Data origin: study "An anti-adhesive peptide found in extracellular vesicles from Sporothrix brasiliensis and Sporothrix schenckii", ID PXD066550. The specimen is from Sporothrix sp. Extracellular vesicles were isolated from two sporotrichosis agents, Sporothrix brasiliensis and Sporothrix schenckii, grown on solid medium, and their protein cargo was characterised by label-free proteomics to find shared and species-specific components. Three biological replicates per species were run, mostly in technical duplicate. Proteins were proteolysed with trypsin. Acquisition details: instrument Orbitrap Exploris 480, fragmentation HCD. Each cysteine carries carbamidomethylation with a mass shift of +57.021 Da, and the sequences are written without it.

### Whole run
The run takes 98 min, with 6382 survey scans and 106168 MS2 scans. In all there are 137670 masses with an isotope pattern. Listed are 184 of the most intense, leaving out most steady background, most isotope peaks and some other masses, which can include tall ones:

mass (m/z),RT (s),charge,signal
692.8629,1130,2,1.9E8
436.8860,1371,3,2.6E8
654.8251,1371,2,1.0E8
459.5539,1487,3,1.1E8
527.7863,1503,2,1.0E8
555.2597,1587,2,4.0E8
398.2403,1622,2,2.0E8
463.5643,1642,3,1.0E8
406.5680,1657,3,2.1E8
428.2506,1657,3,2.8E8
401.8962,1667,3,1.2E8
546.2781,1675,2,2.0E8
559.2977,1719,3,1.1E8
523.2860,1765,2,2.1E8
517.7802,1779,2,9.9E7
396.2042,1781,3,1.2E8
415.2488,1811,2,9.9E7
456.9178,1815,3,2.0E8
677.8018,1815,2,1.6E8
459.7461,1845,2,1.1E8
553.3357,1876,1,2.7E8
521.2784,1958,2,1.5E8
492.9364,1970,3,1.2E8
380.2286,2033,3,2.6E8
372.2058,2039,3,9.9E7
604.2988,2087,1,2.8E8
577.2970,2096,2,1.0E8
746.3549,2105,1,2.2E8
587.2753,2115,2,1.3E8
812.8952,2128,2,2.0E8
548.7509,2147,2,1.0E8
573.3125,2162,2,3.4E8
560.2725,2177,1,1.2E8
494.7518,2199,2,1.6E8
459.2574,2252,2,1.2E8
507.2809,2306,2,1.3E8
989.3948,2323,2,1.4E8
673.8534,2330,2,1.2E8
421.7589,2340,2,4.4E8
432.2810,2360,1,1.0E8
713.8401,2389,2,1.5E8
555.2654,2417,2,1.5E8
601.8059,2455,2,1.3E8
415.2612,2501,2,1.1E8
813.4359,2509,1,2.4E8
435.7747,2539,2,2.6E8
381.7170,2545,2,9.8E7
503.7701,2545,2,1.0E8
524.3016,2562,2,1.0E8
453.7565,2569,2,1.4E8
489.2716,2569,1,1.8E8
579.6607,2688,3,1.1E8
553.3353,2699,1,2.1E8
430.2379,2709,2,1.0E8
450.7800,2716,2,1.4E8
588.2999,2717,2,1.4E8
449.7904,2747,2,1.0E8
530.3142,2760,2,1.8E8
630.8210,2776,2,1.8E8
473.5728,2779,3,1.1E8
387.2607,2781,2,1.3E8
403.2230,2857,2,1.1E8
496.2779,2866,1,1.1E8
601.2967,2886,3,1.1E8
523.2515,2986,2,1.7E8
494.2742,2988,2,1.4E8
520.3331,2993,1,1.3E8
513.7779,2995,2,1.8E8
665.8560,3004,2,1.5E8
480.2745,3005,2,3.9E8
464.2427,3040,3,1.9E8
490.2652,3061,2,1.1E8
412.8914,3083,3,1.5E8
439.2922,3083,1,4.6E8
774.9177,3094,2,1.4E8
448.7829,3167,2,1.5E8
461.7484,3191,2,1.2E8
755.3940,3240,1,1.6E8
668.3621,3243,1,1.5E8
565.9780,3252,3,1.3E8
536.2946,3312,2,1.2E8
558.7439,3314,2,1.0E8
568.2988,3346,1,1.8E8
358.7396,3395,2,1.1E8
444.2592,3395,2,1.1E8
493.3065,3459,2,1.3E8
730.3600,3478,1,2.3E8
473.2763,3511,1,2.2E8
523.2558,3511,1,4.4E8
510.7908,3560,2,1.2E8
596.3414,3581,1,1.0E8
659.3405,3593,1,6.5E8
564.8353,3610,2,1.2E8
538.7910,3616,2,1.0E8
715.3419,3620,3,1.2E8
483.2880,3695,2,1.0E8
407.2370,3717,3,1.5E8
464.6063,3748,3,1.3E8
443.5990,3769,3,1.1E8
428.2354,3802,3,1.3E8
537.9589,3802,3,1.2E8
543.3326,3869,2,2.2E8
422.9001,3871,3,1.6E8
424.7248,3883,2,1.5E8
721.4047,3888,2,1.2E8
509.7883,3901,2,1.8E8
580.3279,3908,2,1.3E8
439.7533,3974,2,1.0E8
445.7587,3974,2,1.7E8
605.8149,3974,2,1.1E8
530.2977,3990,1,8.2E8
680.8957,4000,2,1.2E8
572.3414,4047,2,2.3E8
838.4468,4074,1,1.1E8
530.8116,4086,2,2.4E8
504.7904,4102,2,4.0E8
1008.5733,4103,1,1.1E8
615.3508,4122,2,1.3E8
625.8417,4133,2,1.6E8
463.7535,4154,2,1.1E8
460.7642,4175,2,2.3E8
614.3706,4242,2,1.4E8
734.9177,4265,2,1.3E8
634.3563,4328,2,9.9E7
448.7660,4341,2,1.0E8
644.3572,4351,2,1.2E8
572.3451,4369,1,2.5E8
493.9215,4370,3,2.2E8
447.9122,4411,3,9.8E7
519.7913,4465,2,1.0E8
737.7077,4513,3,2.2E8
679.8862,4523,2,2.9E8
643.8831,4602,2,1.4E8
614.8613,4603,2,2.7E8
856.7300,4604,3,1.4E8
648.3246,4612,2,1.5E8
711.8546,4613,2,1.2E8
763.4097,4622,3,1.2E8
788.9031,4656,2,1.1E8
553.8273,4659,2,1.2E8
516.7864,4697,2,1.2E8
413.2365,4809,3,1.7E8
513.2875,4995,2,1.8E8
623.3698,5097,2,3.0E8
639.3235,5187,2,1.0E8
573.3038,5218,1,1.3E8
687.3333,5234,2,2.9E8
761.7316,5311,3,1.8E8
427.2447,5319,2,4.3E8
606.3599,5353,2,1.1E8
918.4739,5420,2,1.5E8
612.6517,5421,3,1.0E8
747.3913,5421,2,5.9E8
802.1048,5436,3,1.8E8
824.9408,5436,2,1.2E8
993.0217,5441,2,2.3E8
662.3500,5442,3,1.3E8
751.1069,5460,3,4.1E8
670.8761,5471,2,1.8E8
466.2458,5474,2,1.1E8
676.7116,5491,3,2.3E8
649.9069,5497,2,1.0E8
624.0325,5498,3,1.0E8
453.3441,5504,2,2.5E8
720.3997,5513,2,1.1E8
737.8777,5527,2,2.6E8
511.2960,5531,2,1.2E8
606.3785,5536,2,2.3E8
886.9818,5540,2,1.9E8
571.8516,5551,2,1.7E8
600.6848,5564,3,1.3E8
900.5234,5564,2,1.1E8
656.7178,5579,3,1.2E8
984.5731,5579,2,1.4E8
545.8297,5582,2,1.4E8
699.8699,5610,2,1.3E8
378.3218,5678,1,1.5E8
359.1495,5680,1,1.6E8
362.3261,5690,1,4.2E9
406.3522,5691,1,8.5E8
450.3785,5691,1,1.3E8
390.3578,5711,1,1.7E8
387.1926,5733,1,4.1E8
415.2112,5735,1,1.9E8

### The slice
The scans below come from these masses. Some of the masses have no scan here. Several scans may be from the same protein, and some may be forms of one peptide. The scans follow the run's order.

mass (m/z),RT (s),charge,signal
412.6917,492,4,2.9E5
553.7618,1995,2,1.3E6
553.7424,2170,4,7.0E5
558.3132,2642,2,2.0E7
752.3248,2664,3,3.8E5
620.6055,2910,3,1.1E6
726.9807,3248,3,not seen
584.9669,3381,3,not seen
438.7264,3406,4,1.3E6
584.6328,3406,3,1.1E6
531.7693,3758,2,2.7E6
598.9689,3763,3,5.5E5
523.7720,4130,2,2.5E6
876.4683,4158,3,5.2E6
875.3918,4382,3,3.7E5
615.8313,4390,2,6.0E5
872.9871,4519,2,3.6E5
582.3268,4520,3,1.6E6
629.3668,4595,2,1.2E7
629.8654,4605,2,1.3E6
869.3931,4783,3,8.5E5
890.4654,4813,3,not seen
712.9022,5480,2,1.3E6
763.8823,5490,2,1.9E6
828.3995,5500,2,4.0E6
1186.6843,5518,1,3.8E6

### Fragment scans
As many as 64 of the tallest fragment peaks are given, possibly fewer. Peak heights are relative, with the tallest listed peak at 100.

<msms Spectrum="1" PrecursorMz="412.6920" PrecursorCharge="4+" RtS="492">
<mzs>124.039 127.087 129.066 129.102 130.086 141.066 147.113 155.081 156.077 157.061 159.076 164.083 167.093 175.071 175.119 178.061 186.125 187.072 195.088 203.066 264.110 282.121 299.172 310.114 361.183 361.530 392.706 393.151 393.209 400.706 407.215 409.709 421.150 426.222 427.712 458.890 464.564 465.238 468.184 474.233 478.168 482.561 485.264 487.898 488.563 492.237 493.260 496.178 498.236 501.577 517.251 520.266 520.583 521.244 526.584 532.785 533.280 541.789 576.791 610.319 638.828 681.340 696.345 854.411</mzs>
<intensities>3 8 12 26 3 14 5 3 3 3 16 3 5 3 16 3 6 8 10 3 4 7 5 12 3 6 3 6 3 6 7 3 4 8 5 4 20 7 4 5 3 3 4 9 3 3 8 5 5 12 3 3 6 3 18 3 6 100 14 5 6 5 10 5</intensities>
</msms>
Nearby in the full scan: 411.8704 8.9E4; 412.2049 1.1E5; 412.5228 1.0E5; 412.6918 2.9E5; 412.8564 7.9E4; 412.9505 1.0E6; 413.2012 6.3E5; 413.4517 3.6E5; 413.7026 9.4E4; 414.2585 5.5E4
Suggested sequence: EGSGHSSPDIVFMER
Confidence: 25%
Also possible: anything else (confidence 75%)
Fragment matches: 159.08 -> a2; 175.12 -> y1; 487.90 -> y13^3; 187.07 -> b2; 681.34 -> y5; 468.18 -> b5; 458.89 -> y12^3

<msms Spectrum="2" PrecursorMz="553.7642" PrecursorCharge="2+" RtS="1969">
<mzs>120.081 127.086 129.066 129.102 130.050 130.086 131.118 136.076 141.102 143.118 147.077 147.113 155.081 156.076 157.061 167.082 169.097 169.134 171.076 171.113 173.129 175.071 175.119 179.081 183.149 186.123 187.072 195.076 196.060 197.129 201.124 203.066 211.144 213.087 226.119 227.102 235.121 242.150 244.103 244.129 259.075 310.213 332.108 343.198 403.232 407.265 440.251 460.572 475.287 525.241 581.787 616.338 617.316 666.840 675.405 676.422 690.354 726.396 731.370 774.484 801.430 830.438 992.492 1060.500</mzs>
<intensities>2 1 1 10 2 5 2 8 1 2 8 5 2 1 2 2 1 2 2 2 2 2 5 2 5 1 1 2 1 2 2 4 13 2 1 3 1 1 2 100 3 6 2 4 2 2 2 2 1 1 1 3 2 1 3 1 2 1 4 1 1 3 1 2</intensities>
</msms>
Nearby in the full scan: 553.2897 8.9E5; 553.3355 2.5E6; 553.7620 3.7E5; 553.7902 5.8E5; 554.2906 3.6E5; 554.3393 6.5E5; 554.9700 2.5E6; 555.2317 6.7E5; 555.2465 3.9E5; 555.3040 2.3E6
Suggested sequence: EM(+15.99)VDNVIDR
Confidence: 90%
Also possible: -
Fragment matches: 175.12 -> y1; 731.37 -> y6; 830.44 -> y7; 616.34 -> y5; 259.08 -> b2-H2O; 403.23 -> y3; 213.09 -> b2-CH4SO

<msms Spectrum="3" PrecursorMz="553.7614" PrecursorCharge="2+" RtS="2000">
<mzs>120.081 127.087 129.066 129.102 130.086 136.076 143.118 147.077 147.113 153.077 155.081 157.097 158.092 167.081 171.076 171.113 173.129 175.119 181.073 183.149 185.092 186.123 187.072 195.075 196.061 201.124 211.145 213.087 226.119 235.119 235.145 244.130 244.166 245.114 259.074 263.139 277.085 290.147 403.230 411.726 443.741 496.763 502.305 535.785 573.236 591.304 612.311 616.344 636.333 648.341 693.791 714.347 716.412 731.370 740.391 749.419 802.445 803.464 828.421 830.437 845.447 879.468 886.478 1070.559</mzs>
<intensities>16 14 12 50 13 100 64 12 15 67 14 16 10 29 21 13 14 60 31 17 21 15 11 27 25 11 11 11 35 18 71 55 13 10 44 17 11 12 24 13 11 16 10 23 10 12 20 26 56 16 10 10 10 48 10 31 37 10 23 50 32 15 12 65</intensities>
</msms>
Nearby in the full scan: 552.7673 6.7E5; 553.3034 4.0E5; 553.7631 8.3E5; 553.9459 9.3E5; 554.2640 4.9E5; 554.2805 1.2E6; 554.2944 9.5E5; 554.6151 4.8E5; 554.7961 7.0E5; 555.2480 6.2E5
Same precursor as scan 2. The peaks in common include that scan's y1, y3, y5, y6 and y7.
Suggested sequence: EM(+15.99)VDNVIDR
Confidence: 99%
Also possible: -
Fragment matches: 175.12 -> y1; 830.44 -> y7; 731.37 -> y6; 259.07 -> b2-H2O; 616.34 -> y5; 403.23 -> y3; 290.15 -> y2; 213.09 -> b2-CH4SO; 277.09 -> b2; 714.35 -> y6-NH3; 502.31 -> y4; 158.09 -> y1-NH3

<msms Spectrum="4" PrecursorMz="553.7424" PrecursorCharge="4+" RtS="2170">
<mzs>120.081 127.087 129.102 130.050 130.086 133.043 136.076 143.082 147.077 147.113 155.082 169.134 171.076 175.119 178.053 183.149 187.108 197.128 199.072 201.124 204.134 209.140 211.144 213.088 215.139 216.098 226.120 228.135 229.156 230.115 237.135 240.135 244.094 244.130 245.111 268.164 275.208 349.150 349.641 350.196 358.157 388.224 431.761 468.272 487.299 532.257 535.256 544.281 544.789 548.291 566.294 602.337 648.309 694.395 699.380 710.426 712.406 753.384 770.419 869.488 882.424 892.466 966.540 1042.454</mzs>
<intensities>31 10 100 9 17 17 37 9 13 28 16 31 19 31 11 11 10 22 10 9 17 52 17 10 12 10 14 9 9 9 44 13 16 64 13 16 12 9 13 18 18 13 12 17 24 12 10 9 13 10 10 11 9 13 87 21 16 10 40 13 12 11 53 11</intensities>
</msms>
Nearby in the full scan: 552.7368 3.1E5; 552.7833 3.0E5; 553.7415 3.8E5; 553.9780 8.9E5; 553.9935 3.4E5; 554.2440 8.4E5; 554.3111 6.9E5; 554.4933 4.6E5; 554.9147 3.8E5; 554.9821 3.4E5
Suggested sequence: QAHM(+15.99)CVLNEACEEDAYKK
Confidence: 90%
Also possible: -
Fragment matches: 129.10 -> y1-H2O; 136.08 -> Y immonium; 147.11 -> y1; 130.09 -> y1-NH3; 133.04 -> C(cam) immonium; 882.42 -> y7; 275.21 -> y2; 1042.45 -> y8; 753.38 -> y6

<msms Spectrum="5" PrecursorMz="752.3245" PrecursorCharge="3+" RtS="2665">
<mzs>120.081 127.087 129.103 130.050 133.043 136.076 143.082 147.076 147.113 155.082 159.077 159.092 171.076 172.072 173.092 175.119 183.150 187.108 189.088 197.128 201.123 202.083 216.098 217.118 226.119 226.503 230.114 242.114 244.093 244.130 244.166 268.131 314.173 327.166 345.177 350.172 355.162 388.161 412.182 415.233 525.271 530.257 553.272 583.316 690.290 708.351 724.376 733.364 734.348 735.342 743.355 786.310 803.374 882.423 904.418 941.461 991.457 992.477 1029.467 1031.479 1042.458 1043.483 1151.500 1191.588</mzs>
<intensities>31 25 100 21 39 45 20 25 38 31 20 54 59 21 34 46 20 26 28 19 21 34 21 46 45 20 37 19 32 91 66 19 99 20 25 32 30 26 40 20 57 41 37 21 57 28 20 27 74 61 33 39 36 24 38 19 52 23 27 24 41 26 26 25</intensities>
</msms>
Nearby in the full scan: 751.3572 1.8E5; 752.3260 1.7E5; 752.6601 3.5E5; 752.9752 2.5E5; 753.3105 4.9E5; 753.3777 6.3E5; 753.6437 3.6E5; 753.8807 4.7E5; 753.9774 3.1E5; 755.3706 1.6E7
Suggested sequence: (+43.01)-QAHM(+15.99)CVLNEACEEDAYKK
Confidence: 35%
Also possible: anything else (confidence 65%)
Fragment matches: 129.10 -> y1-H2O; 735.34 -> y12^2; 136.08 -> Y immonium; 1042.46 -> y8; 133.04 -> C(cam) immonium; 786.31 -> b6; 147.11 -> y1; 882.42 -> y7; 172.07 -> b1

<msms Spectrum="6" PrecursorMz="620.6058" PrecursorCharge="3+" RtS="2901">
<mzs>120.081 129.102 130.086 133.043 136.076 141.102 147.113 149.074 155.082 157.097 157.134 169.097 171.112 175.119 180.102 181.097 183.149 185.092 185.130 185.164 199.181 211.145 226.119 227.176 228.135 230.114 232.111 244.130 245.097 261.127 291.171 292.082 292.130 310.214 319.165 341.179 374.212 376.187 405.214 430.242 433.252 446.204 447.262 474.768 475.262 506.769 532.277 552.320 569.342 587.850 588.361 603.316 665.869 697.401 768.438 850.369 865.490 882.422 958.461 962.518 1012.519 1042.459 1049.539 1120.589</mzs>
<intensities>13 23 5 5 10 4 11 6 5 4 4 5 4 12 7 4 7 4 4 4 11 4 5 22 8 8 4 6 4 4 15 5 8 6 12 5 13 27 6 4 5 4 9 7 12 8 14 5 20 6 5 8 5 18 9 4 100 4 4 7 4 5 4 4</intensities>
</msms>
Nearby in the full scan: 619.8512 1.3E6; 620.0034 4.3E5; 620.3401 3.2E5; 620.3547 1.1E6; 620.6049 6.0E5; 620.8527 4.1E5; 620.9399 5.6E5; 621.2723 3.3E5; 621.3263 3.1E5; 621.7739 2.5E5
Compared with scan 4, the neutral mass is about 352.14 Da lighter. Recurring here: scan 4's y1, y7 and y8.
Suggested sequence: MCVLNEACEEDAYKK
Confidence: 70%
Also possible: anything else (confidence 30%)
Fragment matches: 129.10 -> y1-H2O; 147.11 -> y1; 136.08 -> Y immonium; 1042.46 -> y8; 292.08 -> b2; 133.04 -> C(cam) immonium; 130.09 -> y1-NH3; 882.42 -> y7

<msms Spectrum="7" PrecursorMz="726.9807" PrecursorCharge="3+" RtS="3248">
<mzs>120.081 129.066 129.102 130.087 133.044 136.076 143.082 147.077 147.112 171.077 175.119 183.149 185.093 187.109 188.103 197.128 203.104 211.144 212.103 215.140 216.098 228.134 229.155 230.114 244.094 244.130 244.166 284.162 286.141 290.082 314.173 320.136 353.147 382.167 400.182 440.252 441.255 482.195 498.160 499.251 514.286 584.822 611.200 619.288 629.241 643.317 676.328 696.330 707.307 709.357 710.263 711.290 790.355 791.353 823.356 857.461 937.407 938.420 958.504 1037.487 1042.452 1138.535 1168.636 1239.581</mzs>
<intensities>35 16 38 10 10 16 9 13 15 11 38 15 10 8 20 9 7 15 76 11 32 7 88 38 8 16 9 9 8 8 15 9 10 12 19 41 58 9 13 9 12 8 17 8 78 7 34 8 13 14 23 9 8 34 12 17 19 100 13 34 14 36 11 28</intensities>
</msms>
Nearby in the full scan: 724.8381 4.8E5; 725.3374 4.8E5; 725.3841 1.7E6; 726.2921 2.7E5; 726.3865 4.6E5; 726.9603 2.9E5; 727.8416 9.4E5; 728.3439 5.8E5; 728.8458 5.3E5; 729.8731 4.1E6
Suggested sequence: (-17.03)-QAHMCVLNEACEEDAYKK
Confidence: 90%
Also possible: -
Fragment matches: 129.10 -> y1-H2O; 710.26 -> b6; 937.41 -> b8; 611.20 -> b5; 136.08 -> Y immonium; 147.11 -> y1; 1042.45 -> y8; 823.36 -> b7; 130.09 -> y1-NH3; 133.04 -> C(cam) immonium; 320.14 -> b3
Another precursor seems to contribute: NTTTVFDGSELDR, charge 2, m/z 727.85; its peaks: 175.12 -> y1; 216.10 -> b2; 676.33 -> y6; 791.35 -> y7; 938.42 -> y8; 1037.49 -> y9; 1138.54 -> y10; 1239.58 -> y11

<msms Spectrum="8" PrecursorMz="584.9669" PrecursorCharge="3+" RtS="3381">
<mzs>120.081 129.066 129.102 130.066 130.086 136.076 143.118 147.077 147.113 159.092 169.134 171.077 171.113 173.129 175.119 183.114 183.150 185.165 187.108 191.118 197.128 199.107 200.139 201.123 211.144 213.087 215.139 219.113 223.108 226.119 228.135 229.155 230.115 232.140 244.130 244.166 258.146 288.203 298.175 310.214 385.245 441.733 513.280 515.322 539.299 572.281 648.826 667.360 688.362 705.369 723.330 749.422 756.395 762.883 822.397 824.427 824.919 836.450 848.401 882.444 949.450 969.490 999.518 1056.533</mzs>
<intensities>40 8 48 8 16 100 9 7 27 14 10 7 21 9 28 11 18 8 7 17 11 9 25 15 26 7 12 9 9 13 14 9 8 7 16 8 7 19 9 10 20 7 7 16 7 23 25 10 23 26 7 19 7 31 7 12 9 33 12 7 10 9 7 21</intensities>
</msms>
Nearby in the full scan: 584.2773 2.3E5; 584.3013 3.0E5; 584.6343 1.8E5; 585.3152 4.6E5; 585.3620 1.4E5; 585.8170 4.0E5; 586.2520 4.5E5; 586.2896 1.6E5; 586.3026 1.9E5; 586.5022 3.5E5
Suggested sequence: NLDIPRPDYEHLNR selected as M+1
Confidence: 85%
Also possible: anything else (confidence 15%)
Fragment matches: 136.08 -> Y immonium; 762.88 -> y12^2; 175.12 -> y1; 705.37 -> y11^2; 648.83 -> y10^2; 200.14 -> a2; 228.14 -> b2

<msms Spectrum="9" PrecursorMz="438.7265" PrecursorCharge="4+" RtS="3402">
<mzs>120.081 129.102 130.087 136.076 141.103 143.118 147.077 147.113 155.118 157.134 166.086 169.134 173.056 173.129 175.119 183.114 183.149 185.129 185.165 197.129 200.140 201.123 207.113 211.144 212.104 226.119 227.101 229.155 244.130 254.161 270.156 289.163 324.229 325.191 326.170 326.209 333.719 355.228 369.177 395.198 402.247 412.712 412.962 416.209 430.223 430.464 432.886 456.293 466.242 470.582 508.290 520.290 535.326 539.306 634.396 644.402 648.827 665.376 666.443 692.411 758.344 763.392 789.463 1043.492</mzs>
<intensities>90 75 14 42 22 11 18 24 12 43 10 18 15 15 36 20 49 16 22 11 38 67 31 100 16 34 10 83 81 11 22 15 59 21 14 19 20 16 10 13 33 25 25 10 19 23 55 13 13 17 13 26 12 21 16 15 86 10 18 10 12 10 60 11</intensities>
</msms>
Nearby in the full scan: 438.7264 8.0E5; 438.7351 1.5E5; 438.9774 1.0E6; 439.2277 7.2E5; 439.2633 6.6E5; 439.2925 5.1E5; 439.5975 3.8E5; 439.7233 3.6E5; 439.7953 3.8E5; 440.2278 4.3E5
Suggested sequence: NLDIPRPDYEHLNR
Confidence: 99%
Also possible: -
Fragment matches: 648.83 -> y10^2; 432.89 -> y10^3; 136.08 -> Y immonium; 200.14 -> a2; 175.12 -> y1; 402.25 -> y3; 270.16 -> y4^2; 539.31 -> y4; 470.58 -> y11^3; 289.16 -> y2; 326.17 -> internal DIP; 466.24 -> internal PRPD; 758.34 -> internal PRPDYE; 1043.49 -> y8; 416.21 -> y6^2

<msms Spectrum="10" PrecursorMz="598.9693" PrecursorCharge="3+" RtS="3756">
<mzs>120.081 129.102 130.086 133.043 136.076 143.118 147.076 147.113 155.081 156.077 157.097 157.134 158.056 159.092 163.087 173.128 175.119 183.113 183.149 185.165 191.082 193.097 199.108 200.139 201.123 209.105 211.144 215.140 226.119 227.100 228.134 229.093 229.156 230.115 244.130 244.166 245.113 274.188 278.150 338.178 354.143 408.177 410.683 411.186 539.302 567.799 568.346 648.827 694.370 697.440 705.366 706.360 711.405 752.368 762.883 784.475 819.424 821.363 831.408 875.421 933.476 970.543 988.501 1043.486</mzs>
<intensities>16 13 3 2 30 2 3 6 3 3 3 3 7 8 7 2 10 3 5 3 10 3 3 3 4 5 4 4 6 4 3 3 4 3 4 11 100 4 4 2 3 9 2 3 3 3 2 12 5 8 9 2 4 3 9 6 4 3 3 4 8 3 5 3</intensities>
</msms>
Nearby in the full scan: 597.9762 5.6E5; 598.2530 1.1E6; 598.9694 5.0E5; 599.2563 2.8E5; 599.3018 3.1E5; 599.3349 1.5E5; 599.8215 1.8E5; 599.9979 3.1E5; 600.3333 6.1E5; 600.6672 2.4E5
Compared with scan 9, this peptide measures about 43.01 Da heavier. Shared peaks include scan 9's y1, y4, y8 and y10^2.
Suggested sequence: (+43.01)-NLDIPRPDYEHLNR
Confidence: 90%
Also possible: -
Fragment matches: 136.08 -> Y immonium; 648.83 -> y10^2; 175.12 -> y1; 705.37 -> y11^2; 762.88 -> y12^2; 158.06 -> b1; 819.42 -> y13^2; 1043.49 -> y8; 831.41 -> y6; 539.30 -> y4

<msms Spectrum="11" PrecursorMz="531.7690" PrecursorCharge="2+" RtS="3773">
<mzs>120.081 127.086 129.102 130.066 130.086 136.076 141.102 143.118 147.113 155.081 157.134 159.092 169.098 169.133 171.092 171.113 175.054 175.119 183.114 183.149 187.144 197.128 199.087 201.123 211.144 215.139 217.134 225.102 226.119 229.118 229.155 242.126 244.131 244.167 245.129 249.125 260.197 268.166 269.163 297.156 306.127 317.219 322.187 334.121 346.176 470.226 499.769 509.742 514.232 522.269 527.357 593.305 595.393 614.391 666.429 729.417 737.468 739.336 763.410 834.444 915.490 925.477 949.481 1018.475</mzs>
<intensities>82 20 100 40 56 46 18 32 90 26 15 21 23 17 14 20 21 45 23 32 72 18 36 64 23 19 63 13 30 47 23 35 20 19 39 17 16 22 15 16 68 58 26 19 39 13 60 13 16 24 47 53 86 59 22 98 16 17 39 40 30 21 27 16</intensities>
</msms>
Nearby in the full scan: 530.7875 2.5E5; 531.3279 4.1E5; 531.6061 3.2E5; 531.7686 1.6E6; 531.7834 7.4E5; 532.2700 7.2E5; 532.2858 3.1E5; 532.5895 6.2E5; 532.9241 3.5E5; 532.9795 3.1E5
Suggested sequence: M(+15.99)WDSPIGLK
Confidence: 99%
Also possible: -
Fragment matches: 129.10 -> y1-H2O; 729.42 -> y7; 147.11 -> y1; 306.13 -> a2; 499.77 -> precursor-CH4SO^2; 614.39 -> y6; 317.22 -> y3; 130.09 -> y1-NH3; 527.36 -> y5; 915.49 -> y8; 268.17 -> internal PIG; 159.09 -> W immonium; 334.12 -> b2; 260.20 -> y2

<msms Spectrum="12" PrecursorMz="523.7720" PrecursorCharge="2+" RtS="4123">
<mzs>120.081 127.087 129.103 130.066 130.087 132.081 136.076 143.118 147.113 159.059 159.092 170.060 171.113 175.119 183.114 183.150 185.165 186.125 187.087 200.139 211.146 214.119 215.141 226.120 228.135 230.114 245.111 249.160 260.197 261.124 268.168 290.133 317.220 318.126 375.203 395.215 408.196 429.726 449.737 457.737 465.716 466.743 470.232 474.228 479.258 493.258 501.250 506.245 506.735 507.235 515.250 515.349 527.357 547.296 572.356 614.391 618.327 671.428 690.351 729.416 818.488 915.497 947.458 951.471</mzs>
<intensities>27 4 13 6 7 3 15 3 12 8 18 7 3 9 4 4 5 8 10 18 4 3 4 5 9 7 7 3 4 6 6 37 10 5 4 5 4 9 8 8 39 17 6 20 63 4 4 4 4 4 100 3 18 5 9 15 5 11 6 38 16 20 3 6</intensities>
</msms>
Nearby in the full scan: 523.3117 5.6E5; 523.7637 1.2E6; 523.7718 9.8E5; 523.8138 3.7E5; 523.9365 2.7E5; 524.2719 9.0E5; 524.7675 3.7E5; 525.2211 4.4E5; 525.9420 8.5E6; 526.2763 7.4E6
Compared with scan 11, the neutral mass is about 15.99 Da lighter. Shared peaks include scan 11's y1, y2, y3, y5, y6, y7 and y8. Moved by the same mass: scan 11's b2 to 318.13.
Suggested sequence: MWDSPIGLK
Confidence: 99%
Also possible: -
Fragment matches: 729.42 -> y7; 290.13 -> a2; 915.50 -> y8; 527.36 -> y5; 159.09 -> W immonium; 614.39 -> y6; 129.10 -> y1-H2O; 147.11 -> y1; 317.22 -> y3; 449.74 -> y8-NH3^2; 130.09 -> y1-NH3; 268.17 -> internal PIG; 318.13 -> b2; 260.20 -> y2

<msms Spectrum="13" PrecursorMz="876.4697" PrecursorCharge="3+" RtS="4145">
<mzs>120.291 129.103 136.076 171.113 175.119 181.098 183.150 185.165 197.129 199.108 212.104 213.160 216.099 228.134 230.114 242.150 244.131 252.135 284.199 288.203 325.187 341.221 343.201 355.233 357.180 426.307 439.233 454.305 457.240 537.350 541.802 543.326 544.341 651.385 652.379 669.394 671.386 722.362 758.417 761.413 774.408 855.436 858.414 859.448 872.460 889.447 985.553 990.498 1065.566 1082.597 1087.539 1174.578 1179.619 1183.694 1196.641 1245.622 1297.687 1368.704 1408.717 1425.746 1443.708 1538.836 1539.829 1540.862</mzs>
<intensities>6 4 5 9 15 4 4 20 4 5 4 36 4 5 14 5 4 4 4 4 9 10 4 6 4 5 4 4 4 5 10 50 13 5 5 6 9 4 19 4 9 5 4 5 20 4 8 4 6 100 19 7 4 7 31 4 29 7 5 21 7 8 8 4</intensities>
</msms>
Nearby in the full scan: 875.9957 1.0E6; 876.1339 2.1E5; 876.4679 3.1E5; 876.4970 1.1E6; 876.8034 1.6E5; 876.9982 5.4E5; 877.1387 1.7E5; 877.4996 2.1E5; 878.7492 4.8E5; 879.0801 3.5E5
Suggested sequence: IGINYQKPVAVPTASPTDGGLASVDR selected as M+1
Confidence: 90%
Also possible: -
Fragment matches: 1087.54 -> y11; 175.12 -> y1; 230.11 -> y4-NH3^2; 774.41 -> y8; 171.11 -> b2; 1539.83 -> b15; 1443.71 -> y15; 1183.69 -> b11; 1174.58 -> y12; 136.08 -> Y immonium; 990.50 -> y10; 889.45 -> y9; 761.41 -> b15-H2O^2; 722.36 -> y15^2; 284.20 -> b3; 1245.62 -> y13

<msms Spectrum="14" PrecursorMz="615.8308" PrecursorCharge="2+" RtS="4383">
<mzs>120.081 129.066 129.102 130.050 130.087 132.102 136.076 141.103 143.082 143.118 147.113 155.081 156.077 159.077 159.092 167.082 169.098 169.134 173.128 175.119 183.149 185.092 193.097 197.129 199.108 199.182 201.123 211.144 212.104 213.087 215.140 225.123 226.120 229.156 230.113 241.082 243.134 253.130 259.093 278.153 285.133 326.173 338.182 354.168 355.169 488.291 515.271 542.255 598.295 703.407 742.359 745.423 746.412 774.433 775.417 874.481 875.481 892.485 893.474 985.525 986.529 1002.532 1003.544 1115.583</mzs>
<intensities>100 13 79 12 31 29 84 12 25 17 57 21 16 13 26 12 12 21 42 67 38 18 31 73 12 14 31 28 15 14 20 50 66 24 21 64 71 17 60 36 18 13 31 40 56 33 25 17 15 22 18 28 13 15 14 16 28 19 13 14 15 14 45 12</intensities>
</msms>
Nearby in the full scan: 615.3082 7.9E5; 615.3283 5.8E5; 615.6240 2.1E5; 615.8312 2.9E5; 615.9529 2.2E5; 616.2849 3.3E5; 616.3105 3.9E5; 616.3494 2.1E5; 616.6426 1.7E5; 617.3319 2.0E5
Suggested sequence: TVHFWAPIMK selected as M+1
Confidence: 98%
Also possible: -
Fragment matches: 120.08 -> F immonium; 129.10 -> y1-H2O; 147.11 -> y1; 173.13 -> a2; 278.15 -> y2; 488.29 -> y4; 338.18 -> b3; 130.09 -> y1-NH3; 201.12 -> b2; 159.09 -> W immonium; 515.27 -> y8^2; 892.49 -> y7; 742.36 -> b6; 542.26 -> internal HFWA

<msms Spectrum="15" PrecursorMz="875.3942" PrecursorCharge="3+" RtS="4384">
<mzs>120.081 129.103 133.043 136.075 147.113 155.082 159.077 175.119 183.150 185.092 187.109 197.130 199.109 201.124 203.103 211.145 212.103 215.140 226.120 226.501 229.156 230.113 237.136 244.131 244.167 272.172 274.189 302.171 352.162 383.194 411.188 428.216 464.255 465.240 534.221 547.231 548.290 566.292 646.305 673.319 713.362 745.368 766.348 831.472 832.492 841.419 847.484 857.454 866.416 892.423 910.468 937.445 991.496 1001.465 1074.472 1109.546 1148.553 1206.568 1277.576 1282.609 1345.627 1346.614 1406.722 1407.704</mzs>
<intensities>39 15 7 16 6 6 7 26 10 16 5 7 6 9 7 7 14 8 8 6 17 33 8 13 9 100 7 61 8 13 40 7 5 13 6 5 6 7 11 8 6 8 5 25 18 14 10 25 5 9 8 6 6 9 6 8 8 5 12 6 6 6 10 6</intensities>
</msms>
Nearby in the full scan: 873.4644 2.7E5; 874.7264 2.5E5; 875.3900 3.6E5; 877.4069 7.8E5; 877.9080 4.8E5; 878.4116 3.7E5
Suggested sequence: VHDLTFQCFEPNNQM(+15.99)VVCDPR selected as M+2
Confidence: 98%
Also possible: -
Fragment matches: 272.17 -> y2; 120.08 -> F immonium; 175.12 -> y1; 841.42 -> b7; 1277.58 -> b10; 646.31 -> y5; 1001.47 -> b8; 745.37 -> y6; 237.14 -> b2; 352.16 -> b3; 566.29 -> b5; 133.04 -> C(cam) immonium; 713.36 -> b6; 548.29 -> b5-H2O; 547.23 -> y4

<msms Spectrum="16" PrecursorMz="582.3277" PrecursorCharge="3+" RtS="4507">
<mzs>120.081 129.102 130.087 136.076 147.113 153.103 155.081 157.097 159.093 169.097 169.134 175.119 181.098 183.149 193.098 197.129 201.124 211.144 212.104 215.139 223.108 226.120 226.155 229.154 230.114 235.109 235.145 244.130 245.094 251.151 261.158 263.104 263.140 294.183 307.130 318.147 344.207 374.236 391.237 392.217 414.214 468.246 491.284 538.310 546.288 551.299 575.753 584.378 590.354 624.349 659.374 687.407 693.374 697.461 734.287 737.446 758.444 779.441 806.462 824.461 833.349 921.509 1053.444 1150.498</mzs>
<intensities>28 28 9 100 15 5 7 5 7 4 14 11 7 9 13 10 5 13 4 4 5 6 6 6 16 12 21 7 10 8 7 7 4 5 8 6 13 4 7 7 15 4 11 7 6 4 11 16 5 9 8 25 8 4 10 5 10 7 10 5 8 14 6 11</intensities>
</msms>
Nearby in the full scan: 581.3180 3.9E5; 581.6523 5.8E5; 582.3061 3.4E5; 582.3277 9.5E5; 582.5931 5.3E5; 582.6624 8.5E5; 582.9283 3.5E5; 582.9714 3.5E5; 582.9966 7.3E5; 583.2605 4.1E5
Suggested sequence: IHYPLISYAPVVSASK
Confidence: 99%
Also possible: -
Fragment matches: 136.08 -> Y immonium; 129.10 -> y1-H2O; 687.41 -> y7; 414.21 -> b3; 147.11 -> y1; 921.51 -> y9; 344.21 -> y7^2; 491.28 -> y5; 806.46 -> b7-H2O; 758.44 -> y8; 130.09 -> y1-NH3; 624.35 -> b5; 251.15 -> b2; 392.22 -> y4; 590.35 -> y6; 737.45 -> b6; 824.46 -> b7

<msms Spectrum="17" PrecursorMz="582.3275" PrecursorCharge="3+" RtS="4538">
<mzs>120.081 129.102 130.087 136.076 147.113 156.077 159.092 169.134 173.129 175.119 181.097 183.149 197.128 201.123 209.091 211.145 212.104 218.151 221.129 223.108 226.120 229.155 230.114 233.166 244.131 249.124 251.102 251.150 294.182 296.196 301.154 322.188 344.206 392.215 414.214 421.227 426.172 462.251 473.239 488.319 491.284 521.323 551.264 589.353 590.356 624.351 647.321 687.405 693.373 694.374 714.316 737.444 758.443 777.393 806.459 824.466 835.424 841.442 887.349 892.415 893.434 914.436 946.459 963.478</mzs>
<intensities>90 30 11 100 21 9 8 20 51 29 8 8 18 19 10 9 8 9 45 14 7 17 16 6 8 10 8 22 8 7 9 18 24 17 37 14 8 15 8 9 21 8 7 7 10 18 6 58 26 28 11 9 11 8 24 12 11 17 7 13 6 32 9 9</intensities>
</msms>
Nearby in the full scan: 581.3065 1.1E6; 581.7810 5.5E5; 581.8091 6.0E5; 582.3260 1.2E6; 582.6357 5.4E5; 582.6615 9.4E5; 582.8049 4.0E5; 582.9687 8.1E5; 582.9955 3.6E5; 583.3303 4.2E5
Same precursor as scan 16. Shared peaks include scan 16's b7, y1, y4, y5, y6, y7, y7^2 and y8.
Suggested sequence: IHYPLISYAPVVSASK
Confidence: 99%
Also possible: -
Fragment matches: 136.08 -> Y immonium; 687.41 -> y7; 414.21 -> b3; 129.10 -> y1-H2O; 344.21 -> y7^2; 806.46 -> b7-H2O; 251.15 -> b2; 147.11 -> y1; 491.28 -> y5; 624.35 -> b5; 392.22 -> y4; 824.47 -> b7; 130.09 -> y1-NH3; 758.44 -> y8; 590.36 -> y6; 296.20 -> internal PVV

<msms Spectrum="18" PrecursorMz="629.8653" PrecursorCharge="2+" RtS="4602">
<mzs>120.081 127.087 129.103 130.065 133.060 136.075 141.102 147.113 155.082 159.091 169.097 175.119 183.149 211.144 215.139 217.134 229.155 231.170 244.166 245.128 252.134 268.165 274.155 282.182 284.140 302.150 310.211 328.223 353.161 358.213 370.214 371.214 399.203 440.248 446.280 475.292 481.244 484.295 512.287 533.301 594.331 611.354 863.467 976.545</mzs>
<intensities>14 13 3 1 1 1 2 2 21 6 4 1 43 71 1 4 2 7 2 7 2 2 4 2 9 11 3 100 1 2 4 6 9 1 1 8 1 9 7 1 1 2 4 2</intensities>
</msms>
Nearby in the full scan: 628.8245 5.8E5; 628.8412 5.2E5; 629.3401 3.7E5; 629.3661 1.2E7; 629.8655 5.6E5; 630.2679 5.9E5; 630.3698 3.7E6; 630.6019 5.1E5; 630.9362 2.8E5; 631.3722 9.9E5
Suggested sequence: APLLGFSQLSPK selected as M+1
Confidence: 40%
Also possible: anything else (confidence 60%)
Fragment matches: 120.08 -> F immonium; 863.47 -> y8; 169.10 -> b2; 129.10 -> y1-H2O; 282.18 -> b3; 141.10 -> a2; 976.55 -> y9; 147.11 -> y1; 244.17 -> y2

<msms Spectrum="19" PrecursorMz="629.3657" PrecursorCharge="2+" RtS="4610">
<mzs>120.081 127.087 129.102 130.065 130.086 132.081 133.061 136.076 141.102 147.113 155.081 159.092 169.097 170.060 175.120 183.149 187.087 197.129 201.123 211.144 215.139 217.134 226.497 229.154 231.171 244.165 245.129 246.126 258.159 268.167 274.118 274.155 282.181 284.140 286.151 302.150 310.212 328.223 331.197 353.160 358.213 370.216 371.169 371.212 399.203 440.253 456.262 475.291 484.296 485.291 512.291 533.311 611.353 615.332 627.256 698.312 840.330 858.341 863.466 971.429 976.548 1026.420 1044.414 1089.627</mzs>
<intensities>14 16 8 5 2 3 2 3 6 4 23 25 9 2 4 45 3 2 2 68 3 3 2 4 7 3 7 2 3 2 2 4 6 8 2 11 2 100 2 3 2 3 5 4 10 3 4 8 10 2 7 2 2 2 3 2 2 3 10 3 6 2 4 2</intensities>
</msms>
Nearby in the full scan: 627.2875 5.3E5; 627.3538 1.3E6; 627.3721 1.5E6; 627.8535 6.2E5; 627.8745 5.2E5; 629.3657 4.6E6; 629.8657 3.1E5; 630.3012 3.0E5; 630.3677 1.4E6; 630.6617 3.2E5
Suggested sequence: APLLGFSQLSPK
Confidence: 90%
Also possible: -
Fragment matches: 120.08 -> F immonium; 863.47 -> y8; 169.10 -> b2; 129.10 -> y1-H2O; 976.55 -> y9; 282.18 -> b3; 141.10 -> a2; 147.11 -> y1; 244.17 -> y2; 1089.63 -> y10; 331.20 -> y3; 130.09 -> y1-NH3

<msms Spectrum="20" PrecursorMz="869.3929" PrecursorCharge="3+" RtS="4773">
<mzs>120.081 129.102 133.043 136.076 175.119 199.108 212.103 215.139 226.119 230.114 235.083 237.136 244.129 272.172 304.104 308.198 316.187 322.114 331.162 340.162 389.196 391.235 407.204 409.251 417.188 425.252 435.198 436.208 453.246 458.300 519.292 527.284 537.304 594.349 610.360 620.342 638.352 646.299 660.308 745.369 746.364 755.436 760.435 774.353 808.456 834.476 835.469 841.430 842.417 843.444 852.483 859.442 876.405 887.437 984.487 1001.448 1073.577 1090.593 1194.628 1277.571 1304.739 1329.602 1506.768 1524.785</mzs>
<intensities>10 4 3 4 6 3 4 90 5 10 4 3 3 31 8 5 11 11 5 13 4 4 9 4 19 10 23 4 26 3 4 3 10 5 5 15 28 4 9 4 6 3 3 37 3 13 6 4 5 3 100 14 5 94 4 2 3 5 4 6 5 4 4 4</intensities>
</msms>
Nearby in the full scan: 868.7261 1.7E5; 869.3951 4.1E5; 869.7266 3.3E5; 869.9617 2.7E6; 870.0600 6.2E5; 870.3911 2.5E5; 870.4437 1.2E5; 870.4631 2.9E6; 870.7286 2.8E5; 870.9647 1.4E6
Suggested sequence: VHDLTFQCFEPNNQMVVCDPR
Confidence: 90%
Also possible: -
Fragment matches: 272.17 -> y2; 120.08 -> F immonium; 1277.57 -> b10; 175.12 -> y1; 876.41 -> y7; 646.30 -> y5; 745.37 -> y6; 1329.60 -> y11; 841.43 -> b7; 237.14 -> b2; 133.04 -> C(cam) immonium; 1001.45 -> b8

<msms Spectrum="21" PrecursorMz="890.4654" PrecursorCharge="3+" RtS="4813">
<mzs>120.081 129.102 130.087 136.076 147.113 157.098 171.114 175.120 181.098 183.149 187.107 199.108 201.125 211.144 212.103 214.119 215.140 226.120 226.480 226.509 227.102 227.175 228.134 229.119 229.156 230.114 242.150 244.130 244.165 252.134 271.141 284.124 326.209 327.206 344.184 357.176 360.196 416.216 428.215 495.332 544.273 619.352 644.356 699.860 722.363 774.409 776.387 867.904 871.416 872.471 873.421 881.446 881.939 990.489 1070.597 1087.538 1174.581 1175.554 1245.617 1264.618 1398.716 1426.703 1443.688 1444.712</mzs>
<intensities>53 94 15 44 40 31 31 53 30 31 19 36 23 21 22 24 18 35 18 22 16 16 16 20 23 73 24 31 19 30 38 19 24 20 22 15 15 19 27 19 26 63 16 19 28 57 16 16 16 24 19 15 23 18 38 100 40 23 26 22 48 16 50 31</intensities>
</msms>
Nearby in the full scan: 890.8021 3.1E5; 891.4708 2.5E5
Suggested sequence: (+43.01)-IGINYQKPVAVPTASPTDGGLASVDR
Confidence: 40%
Also possible: anything else (confidence 60%)
Fragment matches: 1087.54 -> y11; 129.10 -> a1; 230.11 -> y4-NH3^2; 774.41 -> y8; 175.12 -> y1; 1443.69 -> y15; 136.08 -> Y immonium; 1174.58 -> y12; 157.10 -> b1; 722.36 -> y15^2; 1245.62 -> y13; 544.27 -> y11^2; 242.15 -> internal GLA; 214.12 -> b2; 327.21 -> b3; 990.49 -> y10; 871.42 -> y9-H2O; 228.13 -> internal GGL; 1426.70 -> y15-NH3; 357.18 -> internal PTAS

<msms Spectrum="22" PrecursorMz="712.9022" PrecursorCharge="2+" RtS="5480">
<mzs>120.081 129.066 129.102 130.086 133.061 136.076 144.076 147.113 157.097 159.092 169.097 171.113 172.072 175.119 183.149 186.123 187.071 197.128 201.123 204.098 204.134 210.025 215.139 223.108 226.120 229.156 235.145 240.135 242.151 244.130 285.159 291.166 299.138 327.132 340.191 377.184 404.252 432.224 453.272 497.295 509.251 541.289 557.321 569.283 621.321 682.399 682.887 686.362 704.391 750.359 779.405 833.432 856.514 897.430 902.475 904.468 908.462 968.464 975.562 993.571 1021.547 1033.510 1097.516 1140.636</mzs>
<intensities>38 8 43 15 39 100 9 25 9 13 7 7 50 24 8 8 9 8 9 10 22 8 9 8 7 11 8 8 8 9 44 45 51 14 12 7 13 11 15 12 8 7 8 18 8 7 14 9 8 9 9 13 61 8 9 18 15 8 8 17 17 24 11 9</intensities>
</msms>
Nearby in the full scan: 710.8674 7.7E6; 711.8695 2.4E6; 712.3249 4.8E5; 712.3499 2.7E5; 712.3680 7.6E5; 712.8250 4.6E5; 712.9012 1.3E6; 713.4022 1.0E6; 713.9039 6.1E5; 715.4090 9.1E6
Suggested sequence: (+43.01)-QLFHPELLISGK
Confidence: 90%
Also possible: -
Fragment matches: 856.51 -> y8; 172.07 -> b1; 291.17 -> y3; 285.16 -> b2; 129.10 -> y1-H2O; 120.08 -> F immonium; 147.11 -> y1; 204.13 -> y2; 569.28 -> b4; 993.57 -> y9; 1021.55 -> b8; 453.27 -> internal PELL; 130.09 -> y1-NH3; 908.46 -> b7; 404.25 -> y4; 497.30 -> y9^2; 432.22 -> b3; 201.12 -> internal IS; 144.08 -> a1; 1140.64 -> y10; 186.12 -> y2-H2O; 975.56 -> y9-H2O; 704.39 -> precursor-NH3^2; 541.29 -> a4

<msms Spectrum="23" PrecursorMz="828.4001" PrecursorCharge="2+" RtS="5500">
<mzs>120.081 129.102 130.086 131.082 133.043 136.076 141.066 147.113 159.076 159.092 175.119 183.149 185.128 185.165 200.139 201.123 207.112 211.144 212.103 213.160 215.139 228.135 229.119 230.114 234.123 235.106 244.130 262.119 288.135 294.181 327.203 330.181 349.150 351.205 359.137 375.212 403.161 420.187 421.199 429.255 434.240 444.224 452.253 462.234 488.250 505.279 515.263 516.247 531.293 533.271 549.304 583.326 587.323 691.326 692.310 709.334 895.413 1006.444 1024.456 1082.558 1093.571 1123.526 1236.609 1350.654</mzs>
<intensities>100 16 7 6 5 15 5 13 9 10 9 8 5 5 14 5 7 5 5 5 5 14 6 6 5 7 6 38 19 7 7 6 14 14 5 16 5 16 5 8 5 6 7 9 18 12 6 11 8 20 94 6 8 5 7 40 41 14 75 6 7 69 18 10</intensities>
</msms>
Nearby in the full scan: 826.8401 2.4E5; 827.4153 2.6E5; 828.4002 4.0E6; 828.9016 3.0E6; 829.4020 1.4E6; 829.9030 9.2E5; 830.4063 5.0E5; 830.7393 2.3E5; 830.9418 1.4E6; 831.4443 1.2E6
Suggested sequence: ASFNLVEWCPTGFK
Confidence: 99%
Also possible: -
Fragment matches: 120.08 -> F immonium; 549.30 -> y5; 1024.46 -> y8; 1123.53 -> y9; 895.41 -> y7; 709.33 -> y6; 262.12 -> internal FN; 533.27 -> b5; 288.14 -> b3-H2O; 1236.61 -> y10; 420.19 -> b4; 129.10 -> y1-H2O; 228.14 -> internal NL; 1006.44 -> y8-H2O; 351.21 -> y3; 200.14 -> internal NL-CO; 349.15 -> internal SFN; 147.11 -> y1; 505.28 -> a5; 516.25 -> b5-NH3; 1350.65 -> y11; 159.09 -> W immonium; 462.23 -> internal SFNL; 159.08 -> b2; 531.29 -> y5-H2O; 692.31 -> y6-NH3; 235.11 -> internal SF; 130.09 -> y1-NH3; 294.18 -> y2; 452.25 -> y4; 207.11 -> internal SF-CO; 327.20 -> internal NLV; 229.12 -> internal VE; 515.26 -> b5-H2O; 131.08 -> a2; 403.16 -> b4-NH3; 201.12 -> internal VE-CO; 691.33 -> y6-H2O; 434.24 -> y4-H2O; 234.12 -> internal FN-CO; 359.14 -> internal CPT; 185.17 -> internal LV-CO; 141.07 -> b2-H2O; 133.04 -> C(cam) immonium; 213.16 -> internal LV

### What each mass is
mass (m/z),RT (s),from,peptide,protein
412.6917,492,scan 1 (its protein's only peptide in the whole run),EGSGHSSPDIVFMER (only a guess),"C6 zinc finger domain containing protein (A0ABP0BD56), if the peptide is right (rests on one peptide)"
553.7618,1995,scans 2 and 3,EM(+15.99)VDNVIDR,Tubulin alpha chain (A0ABP0B5Z2)
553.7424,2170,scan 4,QAHM(+15.99)CVLNEACEEDAYKK,RPS12
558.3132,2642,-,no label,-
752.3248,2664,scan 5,(+43.01)-QAHM(+15.99)CVLNEACEEDAYKK (only a guess),"RPS12, if the peptide is right"
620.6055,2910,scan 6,MCVLNEACEEDAYKK (uncertain),"RPS12, if the peptide is right"
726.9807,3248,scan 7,(-17.03)-QAHMCVLNEACEEDAYKK,RPS12
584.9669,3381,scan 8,NLDIPRPDYEHLNR selected as M+1,Tubulin alpha chain (A0ABP0B5Z2)
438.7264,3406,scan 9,NLDIPRPDYEHLNR,Tubulin alpha chain (A0ABP0B5Z2)
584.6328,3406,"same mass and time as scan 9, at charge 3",NLDIPRPDYEHLNR,Tubulin alpha chain (A0ABP0B5Z2)
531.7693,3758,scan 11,M(+15.99)WDSPIGLK,Mitochondrial pyruvate carrier (A0ABP0D072)
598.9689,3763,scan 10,(+43.01)-NLDIPRPDYEHLNR,Tubulin alpha chain (A0ABP0B5Z2)
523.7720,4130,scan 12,MWDSPIGLK,Mitochondrial pyruvate carrier (A0ABP0D072)
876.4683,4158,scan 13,IGINYQKPVAVPTASPTDGGLASVDR selected as M+1,Tubulin alpha chain (A0ABP0B5Z2)
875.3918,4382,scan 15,VHDLTFQCFEPNNQM(+15.99)VVCDPR selected as M+2,Tubulin alpha chain (A0ABP0B5Z2)
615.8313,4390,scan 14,TVHFWAPIMK selected as M+1,Mitochondrial pyruvate carrier (A0ABP0D072)
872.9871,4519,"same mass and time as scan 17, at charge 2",IHYPLISYAPVVSASK,Tubulin alpha chain (A0ABP0B5Z2)
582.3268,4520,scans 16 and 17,IHYPLISYAPVVSASK,Tubulin alpha chain (A0ABP0B5Z2)
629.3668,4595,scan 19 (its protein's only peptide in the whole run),APLLGFSQLSPK,HECT domain-containing protein (A0ABP0BHC7) (rests on one peptide)
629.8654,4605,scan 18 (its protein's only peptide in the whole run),APLLGFSQLSPK selected as M+1 (only a guess),"HECT domain-containing protein (A0ABP0BHC7), if the peptide is right (rests on one peptide)"
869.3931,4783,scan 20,VHDLTFQCFEPNNQMVVCDPR,Tubulin alpha chain (A0ABP0B5Z2)
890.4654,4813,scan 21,(+43.01)-IGINYQKPVAVPTASPTDGGLASVDR (only a guess),"Tubulin alpha chain (A0ABP0B5Z2), if the peptide is right"
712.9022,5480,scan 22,(+43.01)-QLFHPELLISGK,Tubulin alpha chain (A0ABP0B5Z2)
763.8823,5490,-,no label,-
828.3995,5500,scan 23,ASFNLVEWCPTGFK,Tubulin alpha chain (A0ABP0B5Z2)
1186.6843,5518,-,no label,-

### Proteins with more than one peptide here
- Scans 2, 3, 8, 9, 10, 13, 15, 16, 17, 20, 22 and 23: 7 peptides of Tubulin alpha chain (TUB1_1, A0ABP0B5Z2, Sporothrix eucalyptigena). These scans cover residues 86-97, 114-122, 217-230, 266-281, 289-309 and 340-379 of its 455 residues. Scan 21 may belong here too.
- Scans 11, 12 and 14: 2 peptides of Mitochondrial pyruvate carrier (SEUCBS140593_010136, A0ABP0D072, Sporothrix eucalyptigena). These scans cover residues 106-124 of its 222 residues.